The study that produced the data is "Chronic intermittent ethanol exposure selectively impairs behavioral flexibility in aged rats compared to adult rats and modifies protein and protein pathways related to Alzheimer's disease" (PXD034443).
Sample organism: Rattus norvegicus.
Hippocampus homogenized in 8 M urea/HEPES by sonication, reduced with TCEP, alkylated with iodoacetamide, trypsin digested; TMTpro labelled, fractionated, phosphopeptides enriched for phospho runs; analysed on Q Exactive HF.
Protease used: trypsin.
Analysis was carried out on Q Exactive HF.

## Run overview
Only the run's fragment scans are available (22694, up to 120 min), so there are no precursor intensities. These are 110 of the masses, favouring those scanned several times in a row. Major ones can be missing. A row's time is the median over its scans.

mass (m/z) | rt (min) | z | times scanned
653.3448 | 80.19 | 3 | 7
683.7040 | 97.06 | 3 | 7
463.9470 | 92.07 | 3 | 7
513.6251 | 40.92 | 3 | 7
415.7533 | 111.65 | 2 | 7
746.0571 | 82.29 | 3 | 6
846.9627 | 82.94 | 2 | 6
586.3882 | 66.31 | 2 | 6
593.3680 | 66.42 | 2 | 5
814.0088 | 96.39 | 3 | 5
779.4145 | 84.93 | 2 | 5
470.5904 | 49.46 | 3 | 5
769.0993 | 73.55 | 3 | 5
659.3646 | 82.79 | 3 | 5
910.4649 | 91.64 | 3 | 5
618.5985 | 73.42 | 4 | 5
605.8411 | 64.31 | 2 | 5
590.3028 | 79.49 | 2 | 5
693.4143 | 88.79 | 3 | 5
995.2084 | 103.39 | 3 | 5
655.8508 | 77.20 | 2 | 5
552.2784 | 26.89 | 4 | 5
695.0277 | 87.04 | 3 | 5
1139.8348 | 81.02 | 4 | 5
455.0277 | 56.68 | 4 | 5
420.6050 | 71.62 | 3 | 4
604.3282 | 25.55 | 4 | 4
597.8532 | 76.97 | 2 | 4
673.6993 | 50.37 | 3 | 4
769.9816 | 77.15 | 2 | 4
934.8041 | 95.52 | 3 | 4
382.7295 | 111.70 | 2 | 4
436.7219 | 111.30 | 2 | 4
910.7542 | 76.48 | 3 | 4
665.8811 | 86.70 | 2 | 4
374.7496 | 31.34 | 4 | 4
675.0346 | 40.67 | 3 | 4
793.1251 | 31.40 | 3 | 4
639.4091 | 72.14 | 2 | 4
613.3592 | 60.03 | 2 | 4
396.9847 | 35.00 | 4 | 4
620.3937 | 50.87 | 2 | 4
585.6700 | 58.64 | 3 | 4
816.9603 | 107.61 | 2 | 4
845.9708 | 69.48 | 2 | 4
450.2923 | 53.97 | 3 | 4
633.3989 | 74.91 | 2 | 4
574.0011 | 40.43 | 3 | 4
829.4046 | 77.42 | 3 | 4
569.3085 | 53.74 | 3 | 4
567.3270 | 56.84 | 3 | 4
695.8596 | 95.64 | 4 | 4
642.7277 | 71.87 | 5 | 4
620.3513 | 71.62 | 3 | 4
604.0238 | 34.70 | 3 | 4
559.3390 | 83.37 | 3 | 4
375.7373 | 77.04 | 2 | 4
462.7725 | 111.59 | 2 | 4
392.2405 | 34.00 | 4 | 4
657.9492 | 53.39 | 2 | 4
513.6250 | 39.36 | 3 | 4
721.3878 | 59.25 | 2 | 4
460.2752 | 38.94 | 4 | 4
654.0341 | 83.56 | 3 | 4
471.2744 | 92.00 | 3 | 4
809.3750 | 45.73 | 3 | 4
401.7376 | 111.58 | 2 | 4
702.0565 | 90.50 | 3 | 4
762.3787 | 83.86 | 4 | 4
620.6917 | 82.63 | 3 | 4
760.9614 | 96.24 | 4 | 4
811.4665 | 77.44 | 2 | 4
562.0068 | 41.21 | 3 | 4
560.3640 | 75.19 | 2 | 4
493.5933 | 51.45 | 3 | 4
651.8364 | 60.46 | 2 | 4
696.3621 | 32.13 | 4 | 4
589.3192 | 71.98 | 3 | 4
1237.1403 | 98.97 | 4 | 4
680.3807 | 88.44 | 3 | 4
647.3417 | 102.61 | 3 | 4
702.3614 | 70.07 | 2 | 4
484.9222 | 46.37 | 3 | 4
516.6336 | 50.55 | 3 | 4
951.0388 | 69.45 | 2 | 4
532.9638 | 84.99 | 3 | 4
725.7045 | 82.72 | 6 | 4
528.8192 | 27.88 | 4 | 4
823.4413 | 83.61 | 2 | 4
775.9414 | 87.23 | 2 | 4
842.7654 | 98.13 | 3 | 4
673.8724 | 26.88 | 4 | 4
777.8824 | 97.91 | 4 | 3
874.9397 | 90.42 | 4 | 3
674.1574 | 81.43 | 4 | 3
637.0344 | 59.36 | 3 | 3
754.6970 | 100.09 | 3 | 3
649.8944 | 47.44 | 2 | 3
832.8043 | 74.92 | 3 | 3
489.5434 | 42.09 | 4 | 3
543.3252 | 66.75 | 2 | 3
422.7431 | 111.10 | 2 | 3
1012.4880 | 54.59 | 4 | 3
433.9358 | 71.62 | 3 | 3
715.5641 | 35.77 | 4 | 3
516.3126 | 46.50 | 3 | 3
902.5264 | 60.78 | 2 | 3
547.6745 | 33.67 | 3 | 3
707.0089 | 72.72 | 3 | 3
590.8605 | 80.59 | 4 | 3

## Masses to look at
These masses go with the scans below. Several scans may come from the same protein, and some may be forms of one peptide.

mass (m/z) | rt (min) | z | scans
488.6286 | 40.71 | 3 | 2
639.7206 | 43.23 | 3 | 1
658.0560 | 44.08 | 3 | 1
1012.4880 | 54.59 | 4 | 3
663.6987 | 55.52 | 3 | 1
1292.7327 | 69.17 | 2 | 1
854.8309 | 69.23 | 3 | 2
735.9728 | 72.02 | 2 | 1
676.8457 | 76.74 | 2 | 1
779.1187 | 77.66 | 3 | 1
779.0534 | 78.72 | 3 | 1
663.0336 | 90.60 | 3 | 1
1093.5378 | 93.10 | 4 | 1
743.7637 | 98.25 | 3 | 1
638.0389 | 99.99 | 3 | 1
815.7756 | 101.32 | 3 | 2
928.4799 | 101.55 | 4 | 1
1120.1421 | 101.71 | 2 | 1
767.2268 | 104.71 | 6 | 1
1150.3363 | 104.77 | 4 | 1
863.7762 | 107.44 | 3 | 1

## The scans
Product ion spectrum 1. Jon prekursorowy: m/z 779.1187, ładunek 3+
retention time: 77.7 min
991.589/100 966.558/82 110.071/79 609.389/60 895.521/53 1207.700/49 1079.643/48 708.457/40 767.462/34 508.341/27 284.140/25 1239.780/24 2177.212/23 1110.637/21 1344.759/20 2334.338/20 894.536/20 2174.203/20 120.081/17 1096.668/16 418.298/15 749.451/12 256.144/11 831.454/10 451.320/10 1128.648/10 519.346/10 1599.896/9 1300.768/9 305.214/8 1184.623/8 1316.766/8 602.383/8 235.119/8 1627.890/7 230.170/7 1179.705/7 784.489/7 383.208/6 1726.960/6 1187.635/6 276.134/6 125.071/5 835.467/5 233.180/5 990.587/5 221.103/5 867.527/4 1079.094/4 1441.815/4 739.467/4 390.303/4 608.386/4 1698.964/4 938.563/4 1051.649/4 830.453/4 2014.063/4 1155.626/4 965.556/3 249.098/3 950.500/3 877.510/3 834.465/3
Match: (tmtpro)-LTTFQALQHPWVTGK(tmtpro)
P(correct): 0.99
Ions assigned:
451.320	y1
508.341	y2
609.389	y3
708.457	y4
894.536	y5
991.589	y6
1128.648	y7
418.298	b1
519.346	b2
767.462	b4
895.521	b5
966.558	b6
1079.643	b7
1207.700	b8
1344.759	b9
1441.815	b10
1627.890	b11
1726.960	b12
1110.637	y7-H2O
602.383	b3-H2O
749.451	b4-H2O
877.510	b5-H2O
390.303	a1
739.467	a4
867.527	a5
938.563	a6
1051.649	a7
1179.705	a8
1316.766	a9
1599.896	a11
1698.964	a12
235.119	int HP
256.144	int PW-CO
276.134	int FQ
284.140	int PW
383.208	int PWV
110.071	imm H
120.081	imm F
305.214	tag ion

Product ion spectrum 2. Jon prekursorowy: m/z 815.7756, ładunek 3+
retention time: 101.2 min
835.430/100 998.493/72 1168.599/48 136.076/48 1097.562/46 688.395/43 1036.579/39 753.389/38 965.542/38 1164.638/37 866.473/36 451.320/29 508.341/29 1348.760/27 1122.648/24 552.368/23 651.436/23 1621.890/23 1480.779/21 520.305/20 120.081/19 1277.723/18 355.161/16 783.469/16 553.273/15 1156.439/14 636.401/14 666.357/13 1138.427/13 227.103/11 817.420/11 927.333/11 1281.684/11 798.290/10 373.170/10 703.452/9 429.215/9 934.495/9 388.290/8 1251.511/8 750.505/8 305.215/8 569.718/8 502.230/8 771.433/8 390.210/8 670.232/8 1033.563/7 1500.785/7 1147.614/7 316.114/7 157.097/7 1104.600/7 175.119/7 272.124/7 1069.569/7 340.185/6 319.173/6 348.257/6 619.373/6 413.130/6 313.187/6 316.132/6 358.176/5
Match: (tmtpro)-NTPAM(ox)YVAIQAVLSLYASGR
P(correct): 0.99
Ions assigned:
175.119	y1
319.173	y3
390.210	y4
553.273	y5
666.357	y6
753.389	y7
866.473	y8
965.542	y9
1036.579	y10
1164.638	y11
1277.723	y12
1348.760	y13
520.305	b2
688.395	b4
835.430	b5
998.493	b6
1097.562	b7
1168.599	b8
1281.684	b9
1480.779	b11
1147.614	y11-NH3
771.433	b5-CH4SO
817.420	b5-H2O
934.495	b6-CH4SO
1033.563	b7-CH4SO
1104.600	b8-CH4SO
1069.569	a7
313.187	int AIQ
316.132	int PAM(ox)
136.076	imm Y
305.215	tag ion

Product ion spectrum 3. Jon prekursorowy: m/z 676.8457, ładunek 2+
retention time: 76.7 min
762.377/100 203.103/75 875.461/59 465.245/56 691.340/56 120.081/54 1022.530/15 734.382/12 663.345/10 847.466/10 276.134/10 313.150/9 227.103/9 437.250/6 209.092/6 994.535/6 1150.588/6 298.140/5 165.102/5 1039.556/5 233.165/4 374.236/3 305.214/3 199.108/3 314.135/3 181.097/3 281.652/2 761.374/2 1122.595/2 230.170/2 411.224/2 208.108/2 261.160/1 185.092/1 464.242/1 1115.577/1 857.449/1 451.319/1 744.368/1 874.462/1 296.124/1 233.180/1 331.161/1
Match: (tmtpro)-C(cam)PEALFQPS
P(correct): 0.65
Other contenders: (tmtpro)-C(cam)PEAIFQPS - 0.30
Ions assigned, assuming the first:
203.103	y2
331.161	y3
465.245	b1
691.340	b3
762.377	b4
875.461	b5
1022.530	b6
1150.588	b7
185.092	y2-H2O
313.150	y3-H2O
314.135	y3-NH3
744.368	b4-H2O
857.449	b5-H2O
437.250	a1
663.345	a3
734.382	a4
847.466	a5
994.535	a6
1122.595	a7
199.108	int PE-CO
209.092	int PE-H2O
227.103	int PE
233.165	int LF-CO
261.160	int LF
276.134	int FQ
298.140	int PEA
411.224	int PEAL
120.081	imm F
305.214	tag ion

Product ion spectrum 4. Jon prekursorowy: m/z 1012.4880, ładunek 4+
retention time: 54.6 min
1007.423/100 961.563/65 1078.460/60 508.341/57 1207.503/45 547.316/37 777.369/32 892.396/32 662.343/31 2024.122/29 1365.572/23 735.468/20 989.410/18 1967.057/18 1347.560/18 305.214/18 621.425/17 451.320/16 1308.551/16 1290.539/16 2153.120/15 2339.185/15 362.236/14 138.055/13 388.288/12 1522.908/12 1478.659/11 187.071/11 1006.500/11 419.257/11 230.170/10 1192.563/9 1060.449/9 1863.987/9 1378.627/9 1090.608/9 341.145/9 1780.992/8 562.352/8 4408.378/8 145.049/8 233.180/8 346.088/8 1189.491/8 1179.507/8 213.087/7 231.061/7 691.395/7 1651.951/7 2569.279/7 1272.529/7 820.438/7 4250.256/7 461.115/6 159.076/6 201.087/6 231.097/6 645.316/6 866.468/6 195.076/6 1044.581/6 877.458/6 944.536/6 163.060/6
Match: (tmtpro)-GGQDDDDAETGLTEGEGEGEEEK(tmtpro)EPENLGK(tmtpro)
P(correct): 0.99
Ions assigned:
451.320	y1
508.341	y2
621.425	y3
735.468	y4
961.563	y6
1090.608	y7
1522.908	y8
1651.951	y9
1780.992	y10
1967.057	y12
2153.120	y14
2339.185	y16
2569.279	y18
362.236	b1
419.257	b2
547.316	b3
662.343	b4
777.369	b5
892.396	b6
1007.423	b7
1078.460	b8
1207.503	b9
1308.551	b10
1365.572	b11
1478.659	b12
944.536	y6-NH3
645.316	b4-NH3
989.410	b7-H2O
1060.449	b8-H2O
1189.491	b9-H2O
1290.539	b10-H2O
1347.560	b11-H2O
1179.507	a9
159.076	int TG
187.071	int DA
201.087	int AE
213.087	int ET-H2O
231.061	int DD
231.097	int ET
341.145	int PEN
346.088	int DDD
461.115	int DDDD
562.352	int EK(tmtpro)
691.395	int EEK(tmtpro)
820.438	int EEEK(tmtpro)
305.214	tag ion

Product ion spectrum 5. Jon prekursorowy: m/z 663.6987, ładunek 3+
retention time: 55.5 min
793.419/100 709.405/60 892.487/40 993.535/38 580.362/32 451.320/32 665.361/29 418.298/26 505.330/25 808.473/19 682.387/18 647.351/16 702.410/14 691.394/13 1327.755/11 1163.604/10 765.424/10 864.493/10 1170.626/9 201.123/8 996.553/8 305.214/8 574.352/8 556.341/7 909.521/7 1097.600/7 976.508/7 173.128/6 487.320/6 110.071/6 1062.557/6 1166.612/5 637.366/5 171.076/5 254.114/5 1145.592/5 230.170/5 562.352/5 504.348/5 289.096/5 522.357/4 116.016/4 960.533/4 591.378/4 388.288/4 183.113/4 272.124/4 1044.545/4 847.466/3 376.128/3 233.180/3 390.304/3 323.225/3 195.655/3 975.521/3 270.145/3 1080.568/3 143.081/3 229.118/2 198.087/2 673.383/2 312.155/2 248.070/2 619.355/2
Match: (tmtpro)-ISC(cam)QVTSTVEEK(tmtpro)
P(correct): 0.99
Ions assigned:
451.320	y1
580.362	y2
709.405	y3
808.473	y4
909.521	y5
996.553	y6
1097.600	y7
418.298	b1
505.330	b2
665.361	b3
793.419	b4
892.487	b5
993.535	b6
1080.568	b7
562.352	y2-H2O
691.394	y3-H2O
487.320	b2-H2O
647.351	b3-H2O
975.521	b6-H2O
976.508	b6-NH3
1062.557	b7-H2O
1163.604	b8-H2O
390.304	a1
637.366	a3
765.424	a4
864.493	a5
173.128	int VT-CO
183.113	int VT-H2O
201.123	int VT
229.118	int VE
248.070	int SC(cam)
289.096	int C(cam)Q
376.128	int SC(cam)Q
305.214	tag ion

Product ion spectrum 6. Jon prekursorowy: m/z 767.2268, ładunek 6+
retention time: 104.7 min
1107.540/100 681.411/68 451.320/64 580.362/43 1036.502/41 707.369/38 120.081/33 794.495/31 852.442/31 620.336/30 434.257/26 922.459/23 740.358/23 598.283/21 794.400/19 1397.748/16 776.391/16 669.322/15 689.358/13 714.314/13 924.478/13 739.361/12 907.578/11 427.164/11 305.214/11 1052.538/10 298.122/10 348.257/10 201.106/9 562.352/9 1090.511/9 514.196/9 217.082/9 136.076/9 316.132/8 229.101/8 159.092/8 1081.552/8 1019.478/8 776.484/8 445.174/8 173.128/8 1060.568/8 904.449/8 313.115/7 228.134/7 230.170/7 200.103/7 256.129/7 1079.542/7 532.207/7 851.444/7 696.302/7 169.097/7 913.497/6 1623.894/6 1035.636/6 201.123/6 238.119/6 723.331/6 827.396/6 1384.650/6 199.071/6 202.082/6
Match: (tmtpro)-EWSSQNAPMSESLSIPASLNDAALAQMNSEVQLLTEK(tmtpro)
P(correct): 0.90
Ions assigned:
451.320	y1
580.362	y2
681.411	y3
794.495	y4
907.578	y5
1035.636	y6
434.257	b1
620.336	b2
707.369	b3
794.400	b4
922.459	b5
1036.502	b6
1107.540	b7
562.352	y2-H2O
776.484	y4-H2O
689.358	b3-H2O
776.391	b4-H2O
904.449	b5-H2O
1019.478	b6-NH3
1090.511	b7-NH3
1079.542	a7
169.097	int AP
173.128	int SL-CO
199.071	int SE-H2O
200.103	int AQ
201.106	int PM-CO
201.123	int SL
202.082	int NS
217.082	int SE
228.134	int LN
229.101	int PM
238.119	int PAS-H2O
256.129	int PAS
298.122	int PMS-H2O
316.132	int PMS
445.174	int PMSE
532.207	int PMSES
598.283	int PASLND
159.092	imm W
305.214	tag ion

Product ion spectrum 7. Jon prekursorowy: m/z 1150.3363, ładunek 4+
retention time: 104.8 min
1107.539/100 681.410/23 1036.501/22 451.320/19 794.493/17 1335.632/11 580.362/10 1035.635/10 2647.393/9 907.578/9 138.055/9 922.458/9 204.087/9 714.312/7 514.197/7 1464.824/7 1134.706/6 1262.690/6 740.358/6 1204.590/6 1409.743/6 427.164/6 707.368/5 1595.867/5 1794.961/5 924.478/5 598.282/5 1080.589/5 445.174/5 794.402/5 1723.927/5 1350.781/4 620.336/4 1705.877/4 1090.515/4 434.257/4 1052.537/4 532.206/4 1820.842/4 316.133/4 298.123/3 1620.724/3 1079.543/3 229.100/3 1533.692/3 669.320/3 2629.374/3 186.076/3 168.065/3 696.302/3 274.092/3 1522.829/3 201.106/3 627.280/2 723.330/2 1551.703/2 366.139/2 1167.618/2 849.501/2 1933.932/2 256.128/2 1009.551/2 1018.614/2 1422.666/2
The same neutral mass as scan 6, at another charge and at about the same time. The peaks in common include scan 6's b6, b7, y1, y2, y3, y4, y5 and y6.
Match: (tmtpro)-EWSSQNAPMSESLSIPASLNDAALAQMNSEVQLLTEK(tmtpro)
P(correct): 0.99
Ions assigned:
451.320	y1
580.362	y2
681.410	y3
794.493	y4
907.578	y5
1035.635	y6
1134.706	y7
1350.781	y9
1464.824	y10
1595.867	y11
1723.927	y12
1794.961	y13
2647.393	y22
434.257	b1
620.336	b2
707.368	b3
794.402	b4
922.458	b5
1036.501	b6
1107.539	b7
1204.590	b8
1335.632	b9
1422.666	b10
1551.703	b11
1018.614	y6-NH3
2629.374	y22-H2O
1090.515	b7-NH3
1533.692	b11-H2O
1620.724	b12-H2O
1820.842	b14-H2O
1933.932	b15-H2O
1079.543	a7
201.106	int PM-CO
229.100	int PM
256.128	int PAS
298.123	int PMS-H2O
316.133	int PMS
445.174	int PMSE
532.206	int PMSES
598.282	int PASLND

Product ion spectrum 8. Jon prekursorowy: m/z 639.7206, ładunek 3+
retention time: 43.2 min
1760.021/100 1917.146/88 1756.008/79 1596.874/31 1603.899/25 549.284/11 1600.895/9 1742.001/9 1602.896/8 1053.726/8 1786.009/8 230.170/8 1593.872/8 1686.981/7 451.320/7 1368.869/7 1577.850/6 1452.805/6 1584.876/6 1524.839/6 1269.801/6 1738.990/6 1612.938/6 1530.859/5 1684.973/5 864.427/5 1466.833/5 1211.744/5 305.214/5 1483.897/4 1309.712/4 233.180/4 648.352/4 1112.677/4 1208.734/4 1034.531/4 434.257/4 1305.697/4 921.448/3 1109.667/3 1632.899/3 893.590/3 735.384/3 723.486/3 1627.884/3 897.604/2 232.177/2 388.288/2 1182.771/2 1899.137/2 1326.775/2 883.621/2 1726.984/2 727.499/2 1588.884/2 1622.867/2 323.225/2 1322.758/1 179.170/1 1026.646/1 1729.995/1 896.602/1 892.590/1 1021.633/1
Match: (tmtpro)-EDVSEGLK(tmtpro)K(tmtpro)
P(correct): 0.90
Ions assigned:
451.320	y1
883.621	y2
1053.726	y4
1182.771	y5
1269.801	y6
1368.869	y7
1483.897	y8
434.257	b1
549.284	b2
648.352	b3
735.384	b4
864.427	b5
921.448	b6
1034.531	b7
1466.833	b8
1917.146	precursor
305.214	tag ion

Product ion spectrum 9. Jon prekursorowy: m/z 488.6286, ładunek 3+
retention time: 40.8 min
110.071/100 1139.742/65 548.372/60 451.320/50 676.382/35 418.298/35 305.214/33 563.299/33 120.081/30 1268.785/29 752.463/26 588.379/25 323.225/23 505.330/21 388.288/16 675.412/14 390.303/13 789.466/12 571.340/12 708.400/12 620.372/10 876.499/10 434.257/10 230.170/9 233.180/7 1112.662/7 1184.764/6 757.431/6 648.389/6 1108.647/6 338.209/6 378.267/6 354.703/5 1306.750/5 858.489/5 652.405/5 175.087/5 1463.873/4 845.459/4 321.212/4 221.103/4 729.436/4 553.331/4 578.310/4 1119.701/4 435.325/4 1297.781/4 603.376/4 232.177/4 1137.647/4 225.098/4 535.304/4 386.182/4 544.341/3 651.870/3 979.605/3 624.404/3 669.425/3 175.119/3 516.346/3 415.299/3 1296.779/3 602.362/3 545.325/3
Match: (tmtpro)-EELLSHK(tmtpro)
P(correct): 0.99
Ions assigned:
451.320	y1
588.379	y2
675.412	y3
338.209	y3++
434.257	b1
563.299	b2
676.382	b3
789.466	b4
876.499	b5
858.489	b5-H2O
535.304	a2
648.389	a3
1463.873	precursor
110.071	imm H
305.214	tag ion

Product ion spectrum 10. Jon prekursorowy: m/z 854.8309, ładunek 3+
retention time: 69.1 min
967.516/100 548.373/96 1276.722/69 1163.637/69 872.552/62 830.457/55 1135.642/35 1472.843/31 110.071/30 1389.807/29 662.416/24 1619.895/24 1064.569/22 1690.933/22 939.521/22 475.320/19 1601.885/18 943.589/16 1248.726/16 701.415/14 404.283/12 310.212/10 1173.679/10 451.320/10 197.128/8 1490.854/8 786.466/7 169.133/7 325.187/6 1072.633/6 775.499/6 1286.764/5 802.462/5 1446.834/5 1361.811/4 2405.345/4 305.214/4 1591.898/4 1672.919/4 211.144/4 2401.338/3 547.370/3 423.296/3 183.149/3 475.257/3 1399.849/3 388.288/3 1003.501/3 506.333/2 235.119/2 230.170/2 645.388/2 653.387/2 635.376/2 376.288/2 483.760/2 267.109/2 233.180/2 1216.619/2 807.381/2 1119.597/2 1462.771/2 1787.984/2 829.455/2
Match: (tmtpro)-VAPEEHPVLLTEAPLNPK(tmtpro)
P(correct): 0.99
Ions assigned:
451.320	y1
548.373	y2
662.416	y3
775.499	y4
872.552	y5
943.589	y6
1072.633	y7
1173.679	y8
1286.764	y9
1399.849	y10
404.283	b1
475.320	b2
701.415	b4
830.457	b5
967.516	b6
1064.569	b7
1163.637	b8
1276.722	b9
1389.807	b10
1490.854	b11
1619.895	b12
1690.933	b13
1787.984	b14
645.388	y3-NH3
635.376	y9-NH3++
475.257	b6-H2O++
1472.843	b11-H2O
1601.885	b12-H2O
1672.919	b13-H2O
376.288	a1
802.462	a5
939.521	a6
1135.642	a8
1248.726	a9
1361.811	a10
1591.898	a12
169.133	int PV-CO
183.149	int PL-CO
197.128	int PV
211.144	int PL
235.119	int HP
267.109	int EH
310.212	int PVL
325.187	int PLN
423.296	int PVLL
653.387	int PVLLTE
110.071	imm H
305.214	tag ion

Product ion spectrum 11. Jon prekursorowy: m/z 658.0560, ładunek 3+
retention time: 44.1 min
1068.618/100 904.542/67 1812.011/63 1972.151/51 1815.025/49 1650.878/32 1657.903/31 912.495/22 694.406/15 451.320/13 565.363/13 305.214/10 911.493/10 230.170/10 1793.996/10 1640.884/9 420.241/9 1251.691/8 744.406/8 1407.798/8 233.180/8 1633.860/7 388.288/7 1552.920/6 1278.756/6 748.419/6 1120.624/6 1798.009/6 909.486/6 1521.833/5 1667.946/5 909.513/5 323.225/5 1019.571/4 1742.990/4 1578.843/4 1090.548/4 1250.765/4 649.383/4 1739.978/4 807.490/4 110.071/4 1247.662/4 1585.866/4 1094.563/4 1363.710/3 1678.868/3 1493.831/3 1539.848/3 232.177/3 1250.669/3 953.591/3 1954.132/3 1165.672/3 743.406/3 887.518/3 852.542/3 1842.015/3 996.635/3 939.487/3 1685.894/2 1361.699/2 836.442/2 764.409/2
Match: (tmtpro)-DK(tmtpro)TDPLENK(tmtpro)
P(correct): 0.99
Ions assigned:
451.320	y1
565.363	y2
694.406	y3
807.490	y4
904.542	y5
1019.571	y6
1120.624	y7
1552.920	y8
420.241	b1
852.542	b2
953.591	b3
1068.618	b4
1165.672	b5
1278.756	b6
1407.798	b7
1521.833	b8
887.518	y5-NH3
1250.765	a6
1972.151	precursor
649.383	int K(tmtpro)TD
305.214	tag ion

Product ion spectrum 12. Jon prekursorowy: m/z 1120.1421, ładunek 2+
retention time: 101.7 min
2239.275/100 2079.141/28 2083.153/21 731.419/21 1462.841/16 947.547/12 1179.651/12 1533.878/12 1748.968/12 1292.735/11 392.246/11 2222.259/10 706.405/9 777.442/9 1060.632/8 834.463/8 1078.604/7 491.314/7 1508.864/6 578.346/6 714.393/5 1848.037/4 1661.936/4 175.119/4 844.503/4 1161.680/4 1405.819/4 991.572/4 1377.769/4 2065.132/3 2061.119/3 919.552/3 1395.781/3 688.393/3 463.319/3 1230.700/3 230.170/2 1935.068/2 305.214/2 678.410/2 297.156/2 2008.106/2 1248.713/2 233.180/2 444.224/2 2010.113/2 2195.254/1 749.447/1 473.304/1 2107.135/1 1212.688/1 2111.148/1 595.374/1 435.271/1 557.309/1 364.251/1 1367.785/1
Match: (tmtpro)-SVSQAGLLTSFIPAQFLR
P(correct): 0.99
Ions assigned:
175.119	y1
435.271	y3
731.419	y6
844.503	y7
991.572	y8
1078.604	y9
1179.651	y10
1292.735	y11
1405.819	y12
1462.841	y13
1533.878	y14
1661.936	y15
1748.968	y16
1848.037	y17
392.246	b1
491.314	b2
578.346	b3
706.405	b4
777.442	b5
834.463	b6
947.547	b7
1060.632	b8
1161.680	b9
1248.713	b10
1395.781	b11
1508.864	b12
714.393	y6-NH3
473.304	b2-H2O
688.393	b4-H2O
1230.700	b10-H2O
1377.769	b11-H2O
1935.068	b16-NH3
364.251	a1
463.319	a2
678.410	a4
749.447	a5
919.552	a7
1367.785	a11
2239.275	precursor
297.156	int PAQ
444.224	int PAQF
557.309	int PAQFL
305.214	tag ion

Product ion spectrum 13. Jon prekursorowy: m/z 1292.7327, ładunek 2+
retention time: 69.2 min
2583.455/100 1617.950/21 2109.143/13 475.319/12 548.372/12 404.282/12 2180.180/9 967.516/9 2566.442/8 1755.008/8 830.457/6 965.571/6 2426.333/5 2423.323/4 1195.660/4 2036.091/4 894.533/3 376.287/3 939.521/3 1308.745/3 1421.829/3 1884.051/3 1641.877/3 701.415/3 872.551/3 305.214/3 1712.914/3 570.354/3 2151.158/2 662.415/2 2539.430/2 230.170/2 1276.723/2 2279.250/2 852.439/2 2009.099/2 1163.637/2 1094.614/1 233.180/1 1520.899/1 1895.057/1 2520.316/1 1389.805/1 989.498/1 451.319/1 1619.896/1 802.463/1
Relative to scan 10, the neutral mass is about 21.98 Da heavier. Recurring here: that scan's b6, b8, b9, b10, y1, y2, y3 and y5. Shifted by that mass: scan 10's b12 to 1641.877, b13 to 1712.914, y7 to 1094.614, y8 to 1195.660, y9 to 1308.745.
Match: (tmtpro)-VAPEEHPVLLTEAPLNPK(tmtpro) with a sodium ion in place of a proton (+21.982 Da) (unlocalised)
P(correct): 0.90
Ions assigned:
451.319	y1
548.372	y2
662.415	y3
872.551	y5
1094.614	y7
1195.660	y8
1308.745	y9
1421.829	y10
1520.899	y11
1617.950	y12
1755.008	y13
1884.051	y14
404.282	b1
475.319	b2
701.415	b4
830.457	b5
967.516	b6
1163.637	b8
1276.723	b9
1389.805	b10
1641.877	b12
1712.914	b13
376.287	a1
802.463	a5
939.521	a6
305.214	tag ion

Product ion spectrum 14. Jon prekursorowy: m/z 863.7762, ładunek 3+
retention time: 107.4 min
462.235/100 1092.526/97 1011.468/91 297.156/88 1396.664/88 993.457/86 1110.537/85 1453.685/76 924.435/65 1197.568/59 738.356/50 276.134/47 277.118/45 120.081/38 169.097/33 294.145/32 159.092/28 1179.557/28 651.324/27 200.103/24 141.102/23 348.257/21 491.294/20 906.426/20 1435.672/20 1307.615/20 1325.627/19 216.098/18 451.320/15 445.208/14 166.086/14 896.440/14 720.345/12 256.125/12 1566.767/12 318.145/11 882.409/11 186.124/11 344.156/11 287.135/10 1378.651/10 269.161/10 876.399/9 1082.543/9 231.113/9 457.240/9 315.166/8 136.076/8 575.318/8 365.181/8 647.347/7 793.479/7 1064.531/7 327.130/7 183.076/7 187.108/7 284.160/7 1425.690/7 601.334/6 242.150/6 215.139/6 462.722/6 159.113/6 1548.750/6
Match: (tmtpro)-WC(cam)SWSVSQAGLLTSFIPAQF
P(correct): 0.99
Ions assigned:
166.086	y1
294.145	y2
365.181	y3
462.235	y4
575.318	y5
491.294	b1
651.324	b2
738.356	b3
924.435	b4
1011.468	b5
1110.537	b6
1197.568	b7
1325.627	b8
1396.664	b9
1453.685	b10
1566.767	b11
276.134	y2-H2O
277.118	y2-NH3
445.208	y4-NH3
720.345	b3-H2O
906.426	b4-H2O
993.457	b5-H2O
1092.526	b6-H2O
1179.557	b7-H2O
1307.615	b8-H2O
1378.651	b9-H2O
1435.672	b10-H2O
1548.750	b11-H2O
896.440	a4
1082.543	a6
1425.690	a10
141.102	int PA-CO
159.113	int SV-CO
169.097	int PA
187.108	int SV
200.103	int QA
215.139	int LT
216.098	int SQ
242.150	int AGL
287.135	int SQA
297.156	int PAQ
315.166	int VSQ
344.156	int SQAG
120.081	imm F
159.092	imm W

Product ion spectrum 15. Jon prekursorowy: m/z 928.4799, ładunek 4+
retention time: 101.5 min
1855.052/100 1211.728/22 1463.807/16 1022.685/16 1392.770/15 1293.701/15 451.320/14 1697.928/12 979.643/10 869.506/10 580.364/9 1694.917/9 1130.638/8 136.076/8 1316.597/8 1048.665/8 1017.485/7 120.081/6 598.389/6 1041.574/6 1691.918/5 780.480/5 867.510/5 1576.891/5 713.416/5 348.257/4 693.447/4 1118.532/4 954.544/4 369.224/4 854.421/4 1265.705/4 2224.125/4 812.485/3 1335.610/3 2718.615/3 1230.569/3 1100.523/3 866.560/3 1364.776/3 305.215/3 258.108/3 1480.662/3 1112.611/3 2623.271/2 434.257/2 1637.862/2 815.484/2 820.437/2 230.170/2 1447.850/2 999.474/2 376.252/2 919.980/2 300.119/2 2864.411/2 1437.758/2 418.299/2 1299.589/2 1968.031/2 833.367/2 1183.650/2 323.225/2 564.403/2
Match: (tmtpro)-EK(tmtpro)LC(triox)YVALDFEQEMATAASSSSLEK(tmtpro)
P(correct): 0.90
Ions assigned:
451.320	y1
580.364	y2
693.447	y3
780.480	y4
867.510	y5
954.544	y6
1041.574	y7
1112.611	y8
1183.650	y9
434.257	b1
866.560	b2
979.643	b3
1130.638	b4
1293.701	b5
1392.770	b6
1463.807	b7
1576.891	b8
1691.918	b9
1968.031	b11
1265.705	a5
1364.776	a6
120.081	imm F
136.076	imm Y
305.215	tag ion

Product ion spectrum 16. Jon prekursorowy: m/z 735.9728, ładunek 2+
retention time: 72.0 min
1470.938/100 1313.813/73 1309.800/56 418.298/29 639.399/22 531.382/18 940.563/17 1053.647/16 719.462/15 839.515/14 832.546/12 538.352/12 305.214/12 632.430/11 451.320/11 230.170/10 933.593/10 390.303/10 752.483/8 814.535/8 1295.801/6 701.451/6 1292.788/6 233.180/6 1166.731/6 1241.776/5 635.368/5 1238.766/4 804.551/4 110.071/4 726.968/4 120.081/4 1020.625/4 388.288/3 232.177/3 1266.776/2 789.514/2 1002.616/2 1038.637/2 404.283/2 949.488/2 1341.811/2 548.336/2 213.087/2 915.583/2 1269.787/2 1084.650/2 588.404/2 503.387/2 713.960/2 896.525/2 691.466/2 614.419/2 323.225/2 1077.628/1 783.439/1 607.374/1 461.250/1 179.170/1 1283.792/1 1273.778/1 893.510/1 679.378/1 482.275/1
Match: (tmtpro)-LLTSITSK(tmtpro)
P(correct): 0.99
Ions assigned:
451.320	y1
538.352	y2
639.399	y3
752.483	y4
839.515	y5
940.563	y6
1053.647	y7
418.298	b1
531.382	b2
632.430	b3
719.462	b4
832.546	b5
933.593	b6
1020.625	b7
614.419	b3-H2O
701.451	b4-H2O
814.535	b5-H2O
915.583	b6-H2O
1002.616	b7-H2O
390.303	a1
503.387	a2
691.466	a4
804.551	a5
726.968	precursor-H2O++
1470.938	precursor
305.214	tag ion

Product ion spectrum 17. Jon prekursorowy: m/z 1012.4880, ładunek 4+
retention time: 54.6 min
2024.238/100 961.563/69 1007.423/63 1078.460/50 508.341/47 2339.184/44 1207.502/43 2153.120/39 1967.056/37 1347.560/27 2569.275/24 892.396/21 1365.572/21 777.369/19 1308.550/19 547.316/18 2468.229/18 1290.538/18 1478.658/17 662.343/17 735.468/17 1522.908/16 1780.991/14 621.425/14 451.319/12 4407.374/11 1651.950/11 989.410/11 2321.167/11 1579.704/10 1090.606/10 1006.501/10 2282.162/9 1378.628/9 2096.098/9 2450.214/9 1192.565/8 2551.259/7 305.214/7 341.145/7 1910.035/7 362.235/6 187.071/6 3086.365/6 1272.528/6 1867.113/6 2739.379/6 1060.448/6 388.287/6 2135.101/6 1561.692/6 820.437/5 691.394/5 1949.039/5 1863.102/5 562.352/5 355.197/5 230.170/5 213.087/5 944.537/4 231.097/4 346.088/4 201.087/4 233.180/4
The same precursor as scan 4 and at about the same time. Recurring here: that scan's y7, y8, y9, y10, y12, y14, y16 and y18.
Match: (tmtpro)-GGQDDDDAETGLTEGEGEGEEEK(tmtpro)EPENLGK(tmtpro)
P(correct): 0.99
Ions assigned:
451.319	y1
508.341	y2
621.425	y3
735.468	y4
961.563	y6
1090.606	y7
1522.908	y8
1651.950	y9
1780.991	y10
1910.035	y11
1967.056	y12
2096.098	y13
2153.120	y14
2282.162	y15
2339.184	y16
2468.229	y17
2569.275	y18
2739.379	y20
362.235	b1
547.316	b3
662.343	b4
777.369	b5
892.396	b6
1007.423	b7
1078.460	b8
1207.502	b9
1308.550	b10
1365.572	b11
1478.658	b12
1579.704	b13
3086.365	b24
944.537	y6-NH3
1949.039	y12-H2O
2135.101	y14-H2O
2321.167	y16-H2O
2450.214	y17-H2O
2551.259	y18-H2O
989.410	b7-H2O
1060.448	b8-H2O
1290.538	b10-H2O
1347.560	b11-H2O
1561.692	b13-H2O
187.071	int DA
201.087	int AE
213.087	int ET-H2O
231.097	int ET
341.145	int PEN
346.088	int DDD
562.352	int EK(tmtpro)
691.394	int EEK(tmtpro)
820.437	int EEEK(tmtpro)
305.214	tag ion

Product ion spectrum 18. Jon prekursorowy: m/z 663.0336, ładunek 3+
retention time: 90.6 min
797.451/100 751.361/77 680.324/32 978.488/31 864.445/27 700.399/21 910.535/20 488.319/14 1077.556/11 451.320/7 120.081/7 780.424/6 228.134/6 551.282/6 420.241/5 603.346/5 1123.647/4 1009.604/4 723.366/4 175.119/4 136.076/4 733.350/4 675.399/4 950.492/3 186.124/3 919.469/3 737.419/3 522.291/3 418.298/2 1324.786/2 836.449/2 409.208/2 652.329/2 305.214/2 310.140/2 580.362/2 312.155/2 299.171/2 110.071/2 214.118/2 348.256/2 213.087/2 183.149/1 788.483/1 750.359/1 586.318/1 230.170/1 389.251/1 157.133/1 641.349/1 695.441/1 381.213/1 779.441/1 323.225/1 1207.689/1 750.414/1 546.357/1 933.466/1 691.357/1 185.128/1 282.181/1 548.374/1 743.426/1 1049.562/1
Match: (tmtpro)-DMEALNVLPPDVLTR
P(correct): 0.99
Ions assigned:
175.119	y1
389.251	y3
488.319	y4
603.346	y5
700.399	y6
797.451	y7
910.535	y8
1009.604	y9
1123.647	y10
420.241	b1
551.282	b2
680.324	b3
751.361	b4
864.445	b5
978.488	b6
1077.556	b7
186.124	y3-H2O++
586.318	y5-NH3
779.441	y7-H2O
780.424	y7-NH3
733.350	b4-H2O
652.329	a3
723.366	a4
836.449	a5
950.492	a6
1049.562	a7
157.133	int AL-CO
185.128	int AL
213.087	int PD
214.118	int NV
228.134	int LN
299.171	int ALN
310.140	int PPD
312.155	int PDV
409.208	int PPDV
522.291	int PPDVL
305.214	tag ion

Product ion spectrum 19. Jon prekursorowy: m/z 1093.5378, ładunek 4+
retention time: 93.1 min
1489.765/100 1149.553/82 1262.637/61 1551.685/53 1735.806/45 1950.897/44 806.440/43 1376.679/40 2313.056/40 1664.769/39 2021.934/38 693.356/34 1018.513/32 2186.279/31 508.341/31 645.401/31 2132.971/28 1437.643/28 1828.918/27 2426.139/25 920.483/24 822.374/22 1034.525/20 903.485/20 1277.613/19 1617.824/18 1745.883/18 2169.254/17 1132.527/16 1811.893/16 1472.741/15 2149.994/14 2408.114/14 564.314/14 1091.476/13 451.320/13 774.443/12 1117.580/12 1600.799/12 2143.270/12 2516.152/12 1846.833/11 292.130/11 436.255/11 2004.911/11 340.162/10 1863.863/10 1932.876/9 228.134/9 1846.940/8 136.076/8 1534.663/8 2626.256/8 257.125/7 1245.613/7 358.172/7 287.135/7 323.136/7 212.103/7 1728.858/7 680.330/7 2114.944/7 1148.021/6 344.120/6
Match: (tmtpro)-MQELNNDINLQQTVIYQASQALNC(cam)C(cam)VDEEHGK(tmtpro)
P(correct): 0.99
Ions assigned:
451.320	y1
508.341	y2
645.401	y3
774.443	y4
903.485	y5
1018.513	y6
1117.580	y7
1277.613	y8
1437.643	y9
1551.685	y10
1664.769	y11
1735.806	y12
1863.863	y13
1950.897	y14
2021.934	y15
2149.994	y16
2313.056	y17
2426.139	y18
2626.256	y20
436.255	b1
564.314	b2
693.356	b3
806.440	b4
920.483	b5
1034.525	b6
1149.553	b7
1262.637	b8
1376.679	b9
1489.765	b10
1617.824	b11
1745.883	b12
1846.940	b13
1534.663	y10-NH3
1846.833	y13-NH3
1932.876	y14-H2O
2004.911	y15-NH3
2132.971	y16-NH3
1148.021	y17-H2O++
2408.114	y18-H2O
1132.527	b7-NH3
1245.613	b8-NH3
1472.741	b10-NH3
1600.799	b11-NH3
1728.858	b12-NH3
1828.918	b13-H2O
228.134	int LN
257.125	int QQ
287.135	int QAS
292.130	int YQ
340.162	int QQT-H2O
344.120	int NND
358.172	int QQT
136.076	imm Y

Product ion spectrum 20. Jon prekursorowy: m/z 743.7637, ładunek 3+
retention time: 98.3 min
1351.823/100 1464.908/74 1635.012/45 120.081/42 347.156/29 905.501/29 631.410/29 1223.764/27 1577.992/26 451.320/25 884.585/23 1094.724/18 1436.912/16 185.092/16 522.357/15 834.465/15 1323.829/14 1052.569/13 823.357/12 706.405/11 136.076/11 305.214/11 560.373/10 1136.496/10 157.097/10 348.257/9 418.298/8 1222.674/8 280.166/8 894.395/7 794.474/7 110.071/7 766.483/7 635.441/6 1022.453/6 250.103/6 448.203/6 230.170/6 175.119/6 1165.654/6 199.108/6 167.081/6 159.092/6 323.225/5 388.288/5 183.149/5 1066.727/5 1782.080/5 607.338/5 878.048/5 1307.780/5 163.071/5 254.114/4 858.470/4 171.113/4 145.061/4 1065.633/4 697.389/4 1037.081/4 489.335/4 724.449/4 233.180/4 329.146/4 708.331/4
Match: (tmtpro)-FK(tmtpro)PIEQLLGFTPSSG
P(correct): 0.99
Ions assigned:
163.071	y2
250.103	y3
347.156	y4
448.203	y5
884.585	b2
1094.724	b4
1223.764	b5
1351.823	b6
1464.908	b7
1577.992	b8
1635.012	b9
1782.080	b10
145.061	y2-H2O
329.146	y4-H2O
724.449	b7-NH3++
1066.727	a4
1323.829	a6
1436.912	a7
157.097	int PS-CO
167.081	int PS-H2O
171.113	int LG
185.092	int PS
199.108	int TP
120.081	imm F
305.214	tag ion

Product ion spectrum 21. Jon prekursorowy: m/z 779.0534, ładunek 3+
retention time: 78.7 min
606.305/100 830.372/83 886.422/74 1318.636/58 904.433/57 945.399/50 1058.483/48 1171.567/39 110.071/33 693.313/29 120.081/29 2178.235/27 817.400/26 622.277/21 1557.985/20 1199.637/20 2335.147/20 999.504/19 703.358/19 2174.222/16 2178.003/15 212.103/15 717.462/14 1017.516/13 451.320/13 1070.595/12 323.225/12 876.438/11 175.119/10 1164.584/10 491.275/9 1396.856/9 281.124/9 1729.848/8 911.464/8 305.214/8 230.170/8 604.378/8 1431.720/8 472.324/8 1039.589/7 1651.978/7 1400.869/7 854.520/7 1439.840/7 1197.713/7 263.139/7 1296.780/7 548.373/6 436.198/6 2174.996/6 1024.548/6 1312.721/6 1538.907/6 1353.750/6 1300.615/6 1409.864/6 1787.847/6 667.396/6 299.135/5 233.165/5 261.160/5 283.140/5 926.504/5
Match: (tmtpro)-ADDPNSIFLIDHAWTC(cam)R
P(correct): 0.99
Ions assigned:
175.119	y1
436.198	y3
622.277	y4
693.313	y5
830.372	y6
945.399	y7
1058.483	y8
1171.567	y9
1318.636	y10
1431.720	y11
1729.848	y14
491.275	b2
606.305	b3
703.358	b4
817.400	b5
904.433	b6
1017.516	b7
1164.584	b8
1300.615	y10-H2O
886.422	b6-H2O
999.504	b7-H2O
876.438	a6
2335.147	precursor
212.103	int PN
233.165	int IF-CO
261.160	int IF
281.124	int PNS-H2O
299.135	int PNS
110.071	imm H
120.081	imm F
305.214	tag ion

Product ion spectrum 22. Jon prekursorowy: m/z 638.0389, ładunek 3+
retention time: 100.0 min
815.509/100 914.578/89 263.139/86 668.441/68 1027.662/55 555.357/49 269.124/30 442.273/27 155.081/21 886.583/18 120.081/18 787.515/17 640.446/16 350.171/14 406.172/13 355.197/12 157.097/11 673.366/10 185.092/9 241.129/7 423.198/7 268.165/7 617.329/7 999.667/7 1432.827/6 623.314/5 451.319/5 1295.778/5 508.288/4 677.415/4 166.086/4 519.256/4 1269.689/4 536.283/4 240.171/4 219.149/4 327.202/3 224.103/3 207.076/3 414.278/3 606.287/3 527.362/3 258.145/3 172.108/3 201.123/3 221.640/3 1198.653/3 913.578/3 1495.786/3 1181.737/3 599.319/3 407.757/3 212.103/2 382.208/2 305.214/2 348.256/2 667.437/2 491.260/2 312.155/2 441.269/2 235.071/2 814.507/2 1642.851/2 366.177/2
Match: (tmtpro)-HLIFVIPGNPGLSPF
P(correct): 0.99
Ions assigned:
166.086	y1
263.139	y2
350.171	y3
617.329	y6
442.273	b1
221.640	b1++
555.357	b2
668.441	b3
815.509	b4
914.578	b5
1027.662	b6
1181.737	b8
1295.778	b9
599.319	y6-H2O
1432.827	b11-NH3
414.278	a1
527.362	a2
640.446	a3
787.515	a4
886.583	a5
999.667	a6
155.081	int PG
157.097	int SP-CO
185.092	int SP
201.123	int LS
212.103	int NP
258.145	int GLS
268.165	int IPG
269.124	int PGN
355.197	int PGLS
366.177	int PGNP
382.208	int IPGN
423.198	int PGNPG
536.283	int PGNPGL
120.081	imm F
305.214	tag ion

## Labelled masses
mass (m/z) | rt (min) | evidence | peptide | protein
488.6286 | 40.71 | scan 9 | (tmtpro)-EELLSHK(tmtpro) | Fam171a1
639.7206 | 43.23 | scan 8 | (tmtpro)-EDVSEGLK(tmtpro)K(tmtpro) | Dis3l2
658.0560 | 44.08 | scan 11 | (tmtpro)-DK(tmtpro)TDPLENK(tmtpro) | Camk4
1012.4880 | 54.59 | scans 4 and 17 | (tmtpro)-GGQDDDDAETGLTEGEGEGEEEK(tmtpro)EPENLGK(tmtpro) | Syt2
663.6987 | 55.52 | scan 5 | (tmtpro)-ISC(cam)QVTSTVEEK(tmtpro) | Anln
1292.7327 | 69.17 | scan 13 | (tmtpro)-VAPEEHPVLLTEAPLNPK(tmtpro) and a sodium ion in place of a proton (+21.982 Da), position not fixed by the fragments | Actg1 (or a close relative)
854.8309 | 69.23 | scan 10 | (tmtpro)-VAPEEHPVLLTEAPLNPK(tmtpro) | Actg1 (or a close relative)
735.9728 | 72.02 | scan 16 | (tmtpro)-LLTSITSK(tmtpro) | Anln
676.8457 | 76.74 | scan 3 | (tmtpro)-C(cam)PEALFQPS (I or L uncertain) | Actg1 (or a close relative)
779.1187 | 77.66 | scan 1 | (tmtpro)-LTTFQALQHPWVTGK(tmtpro) | Camk4
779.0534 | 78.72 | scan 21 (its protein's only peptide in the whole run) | (tmtpro)-ADDPNSIFLIDHAWTC(cam)R | Ttll12 (rests on one peptide)
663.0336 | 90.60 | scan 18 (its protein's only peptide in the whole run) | (tmtpro)-DMEALNVLPPDVLTR | Cars1 (rests on one peptide)
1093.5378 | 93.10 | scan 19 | (tmtpro)-MQELNNDINLQQTVIYQASQALNC(cam)C(cam)VDEEHGK(tmtpro) | Anln
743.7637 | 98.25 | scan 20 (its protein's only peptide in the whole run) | (tmtpro)-FK(tmtpro)PIEQLLGFTPSSG | Anapc16 (rests on one peptide)
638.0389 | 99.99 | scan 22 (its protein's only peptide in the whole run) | (tmtpro)-HLIFVIPGNPGLSPF | Ldah (rests on one peptide)
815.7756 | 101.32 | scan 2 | (tmtpro)-NTPAM(ox)YVAIQAVLSLYASGR | Actg1 (or a close relative)
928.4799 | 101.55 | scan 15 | (tmtpro)-EK(tmtpro)LC(triox)YVALDFEQEMATAASSSSLEK(tmtpro) | Actg1 (or a close relative)
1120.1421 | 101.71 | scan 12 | (tmtpro)-SVSQAGLLTSFIPAQFLR | Slc3a2
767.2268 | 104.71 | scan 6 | (tmtpro)-EWSSQNAPMSESLSIPASLNDAALAQMNSEVQLLTEK(tmtpro) | Fam171a1
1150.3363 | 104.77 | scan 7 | (tmtpro)-EWSSQNAPMSESLSIPASLNDAALAQMNSEVQLLTEK(tmtpro) | Fam171a1
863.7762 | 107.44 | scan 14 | (tmtpro)-WC(cam)SWSVSQAGLLTSFIPAQF | Slc3a2

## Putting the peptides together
- Scans 1 and 11: 2 peptides of Calcium/calmodulin-dependent protein kinase type IV (Camk4, P13234). These scans cover residues 285-299 and 363-371 of its 474 residues.
- Scans 2, 3, 10, 13 and 15: 4 peptides of Actin, cytoplasmic 2 (Actg1, P63259). These scans cover residues 96-113, 128-147, 214-238 and 257-265 of its 375 residues. Each could also come from a close relative.
- Scans 5, 16 and 19: 3 peptides of Anillin, actin binding protein (Anln, A0A8I6AE50). These scans cover residues 710-741, 902-909 and 986-997 of its 1134 residues.
- Scans 6, 7 and 9: 2 peptides of Family with sequence similarity 171, member A1 (Fam171a1, A0ABK0M7I5). These scans cover residues 447-453 and 673-709 of its 911 residues.
- Scans 12 and 14: 2 peptides of Amino acid transporter heavy chain SLC3A2 (Slc3a2, Q794F9). These scans cover residues 324-345 of its 527 residues.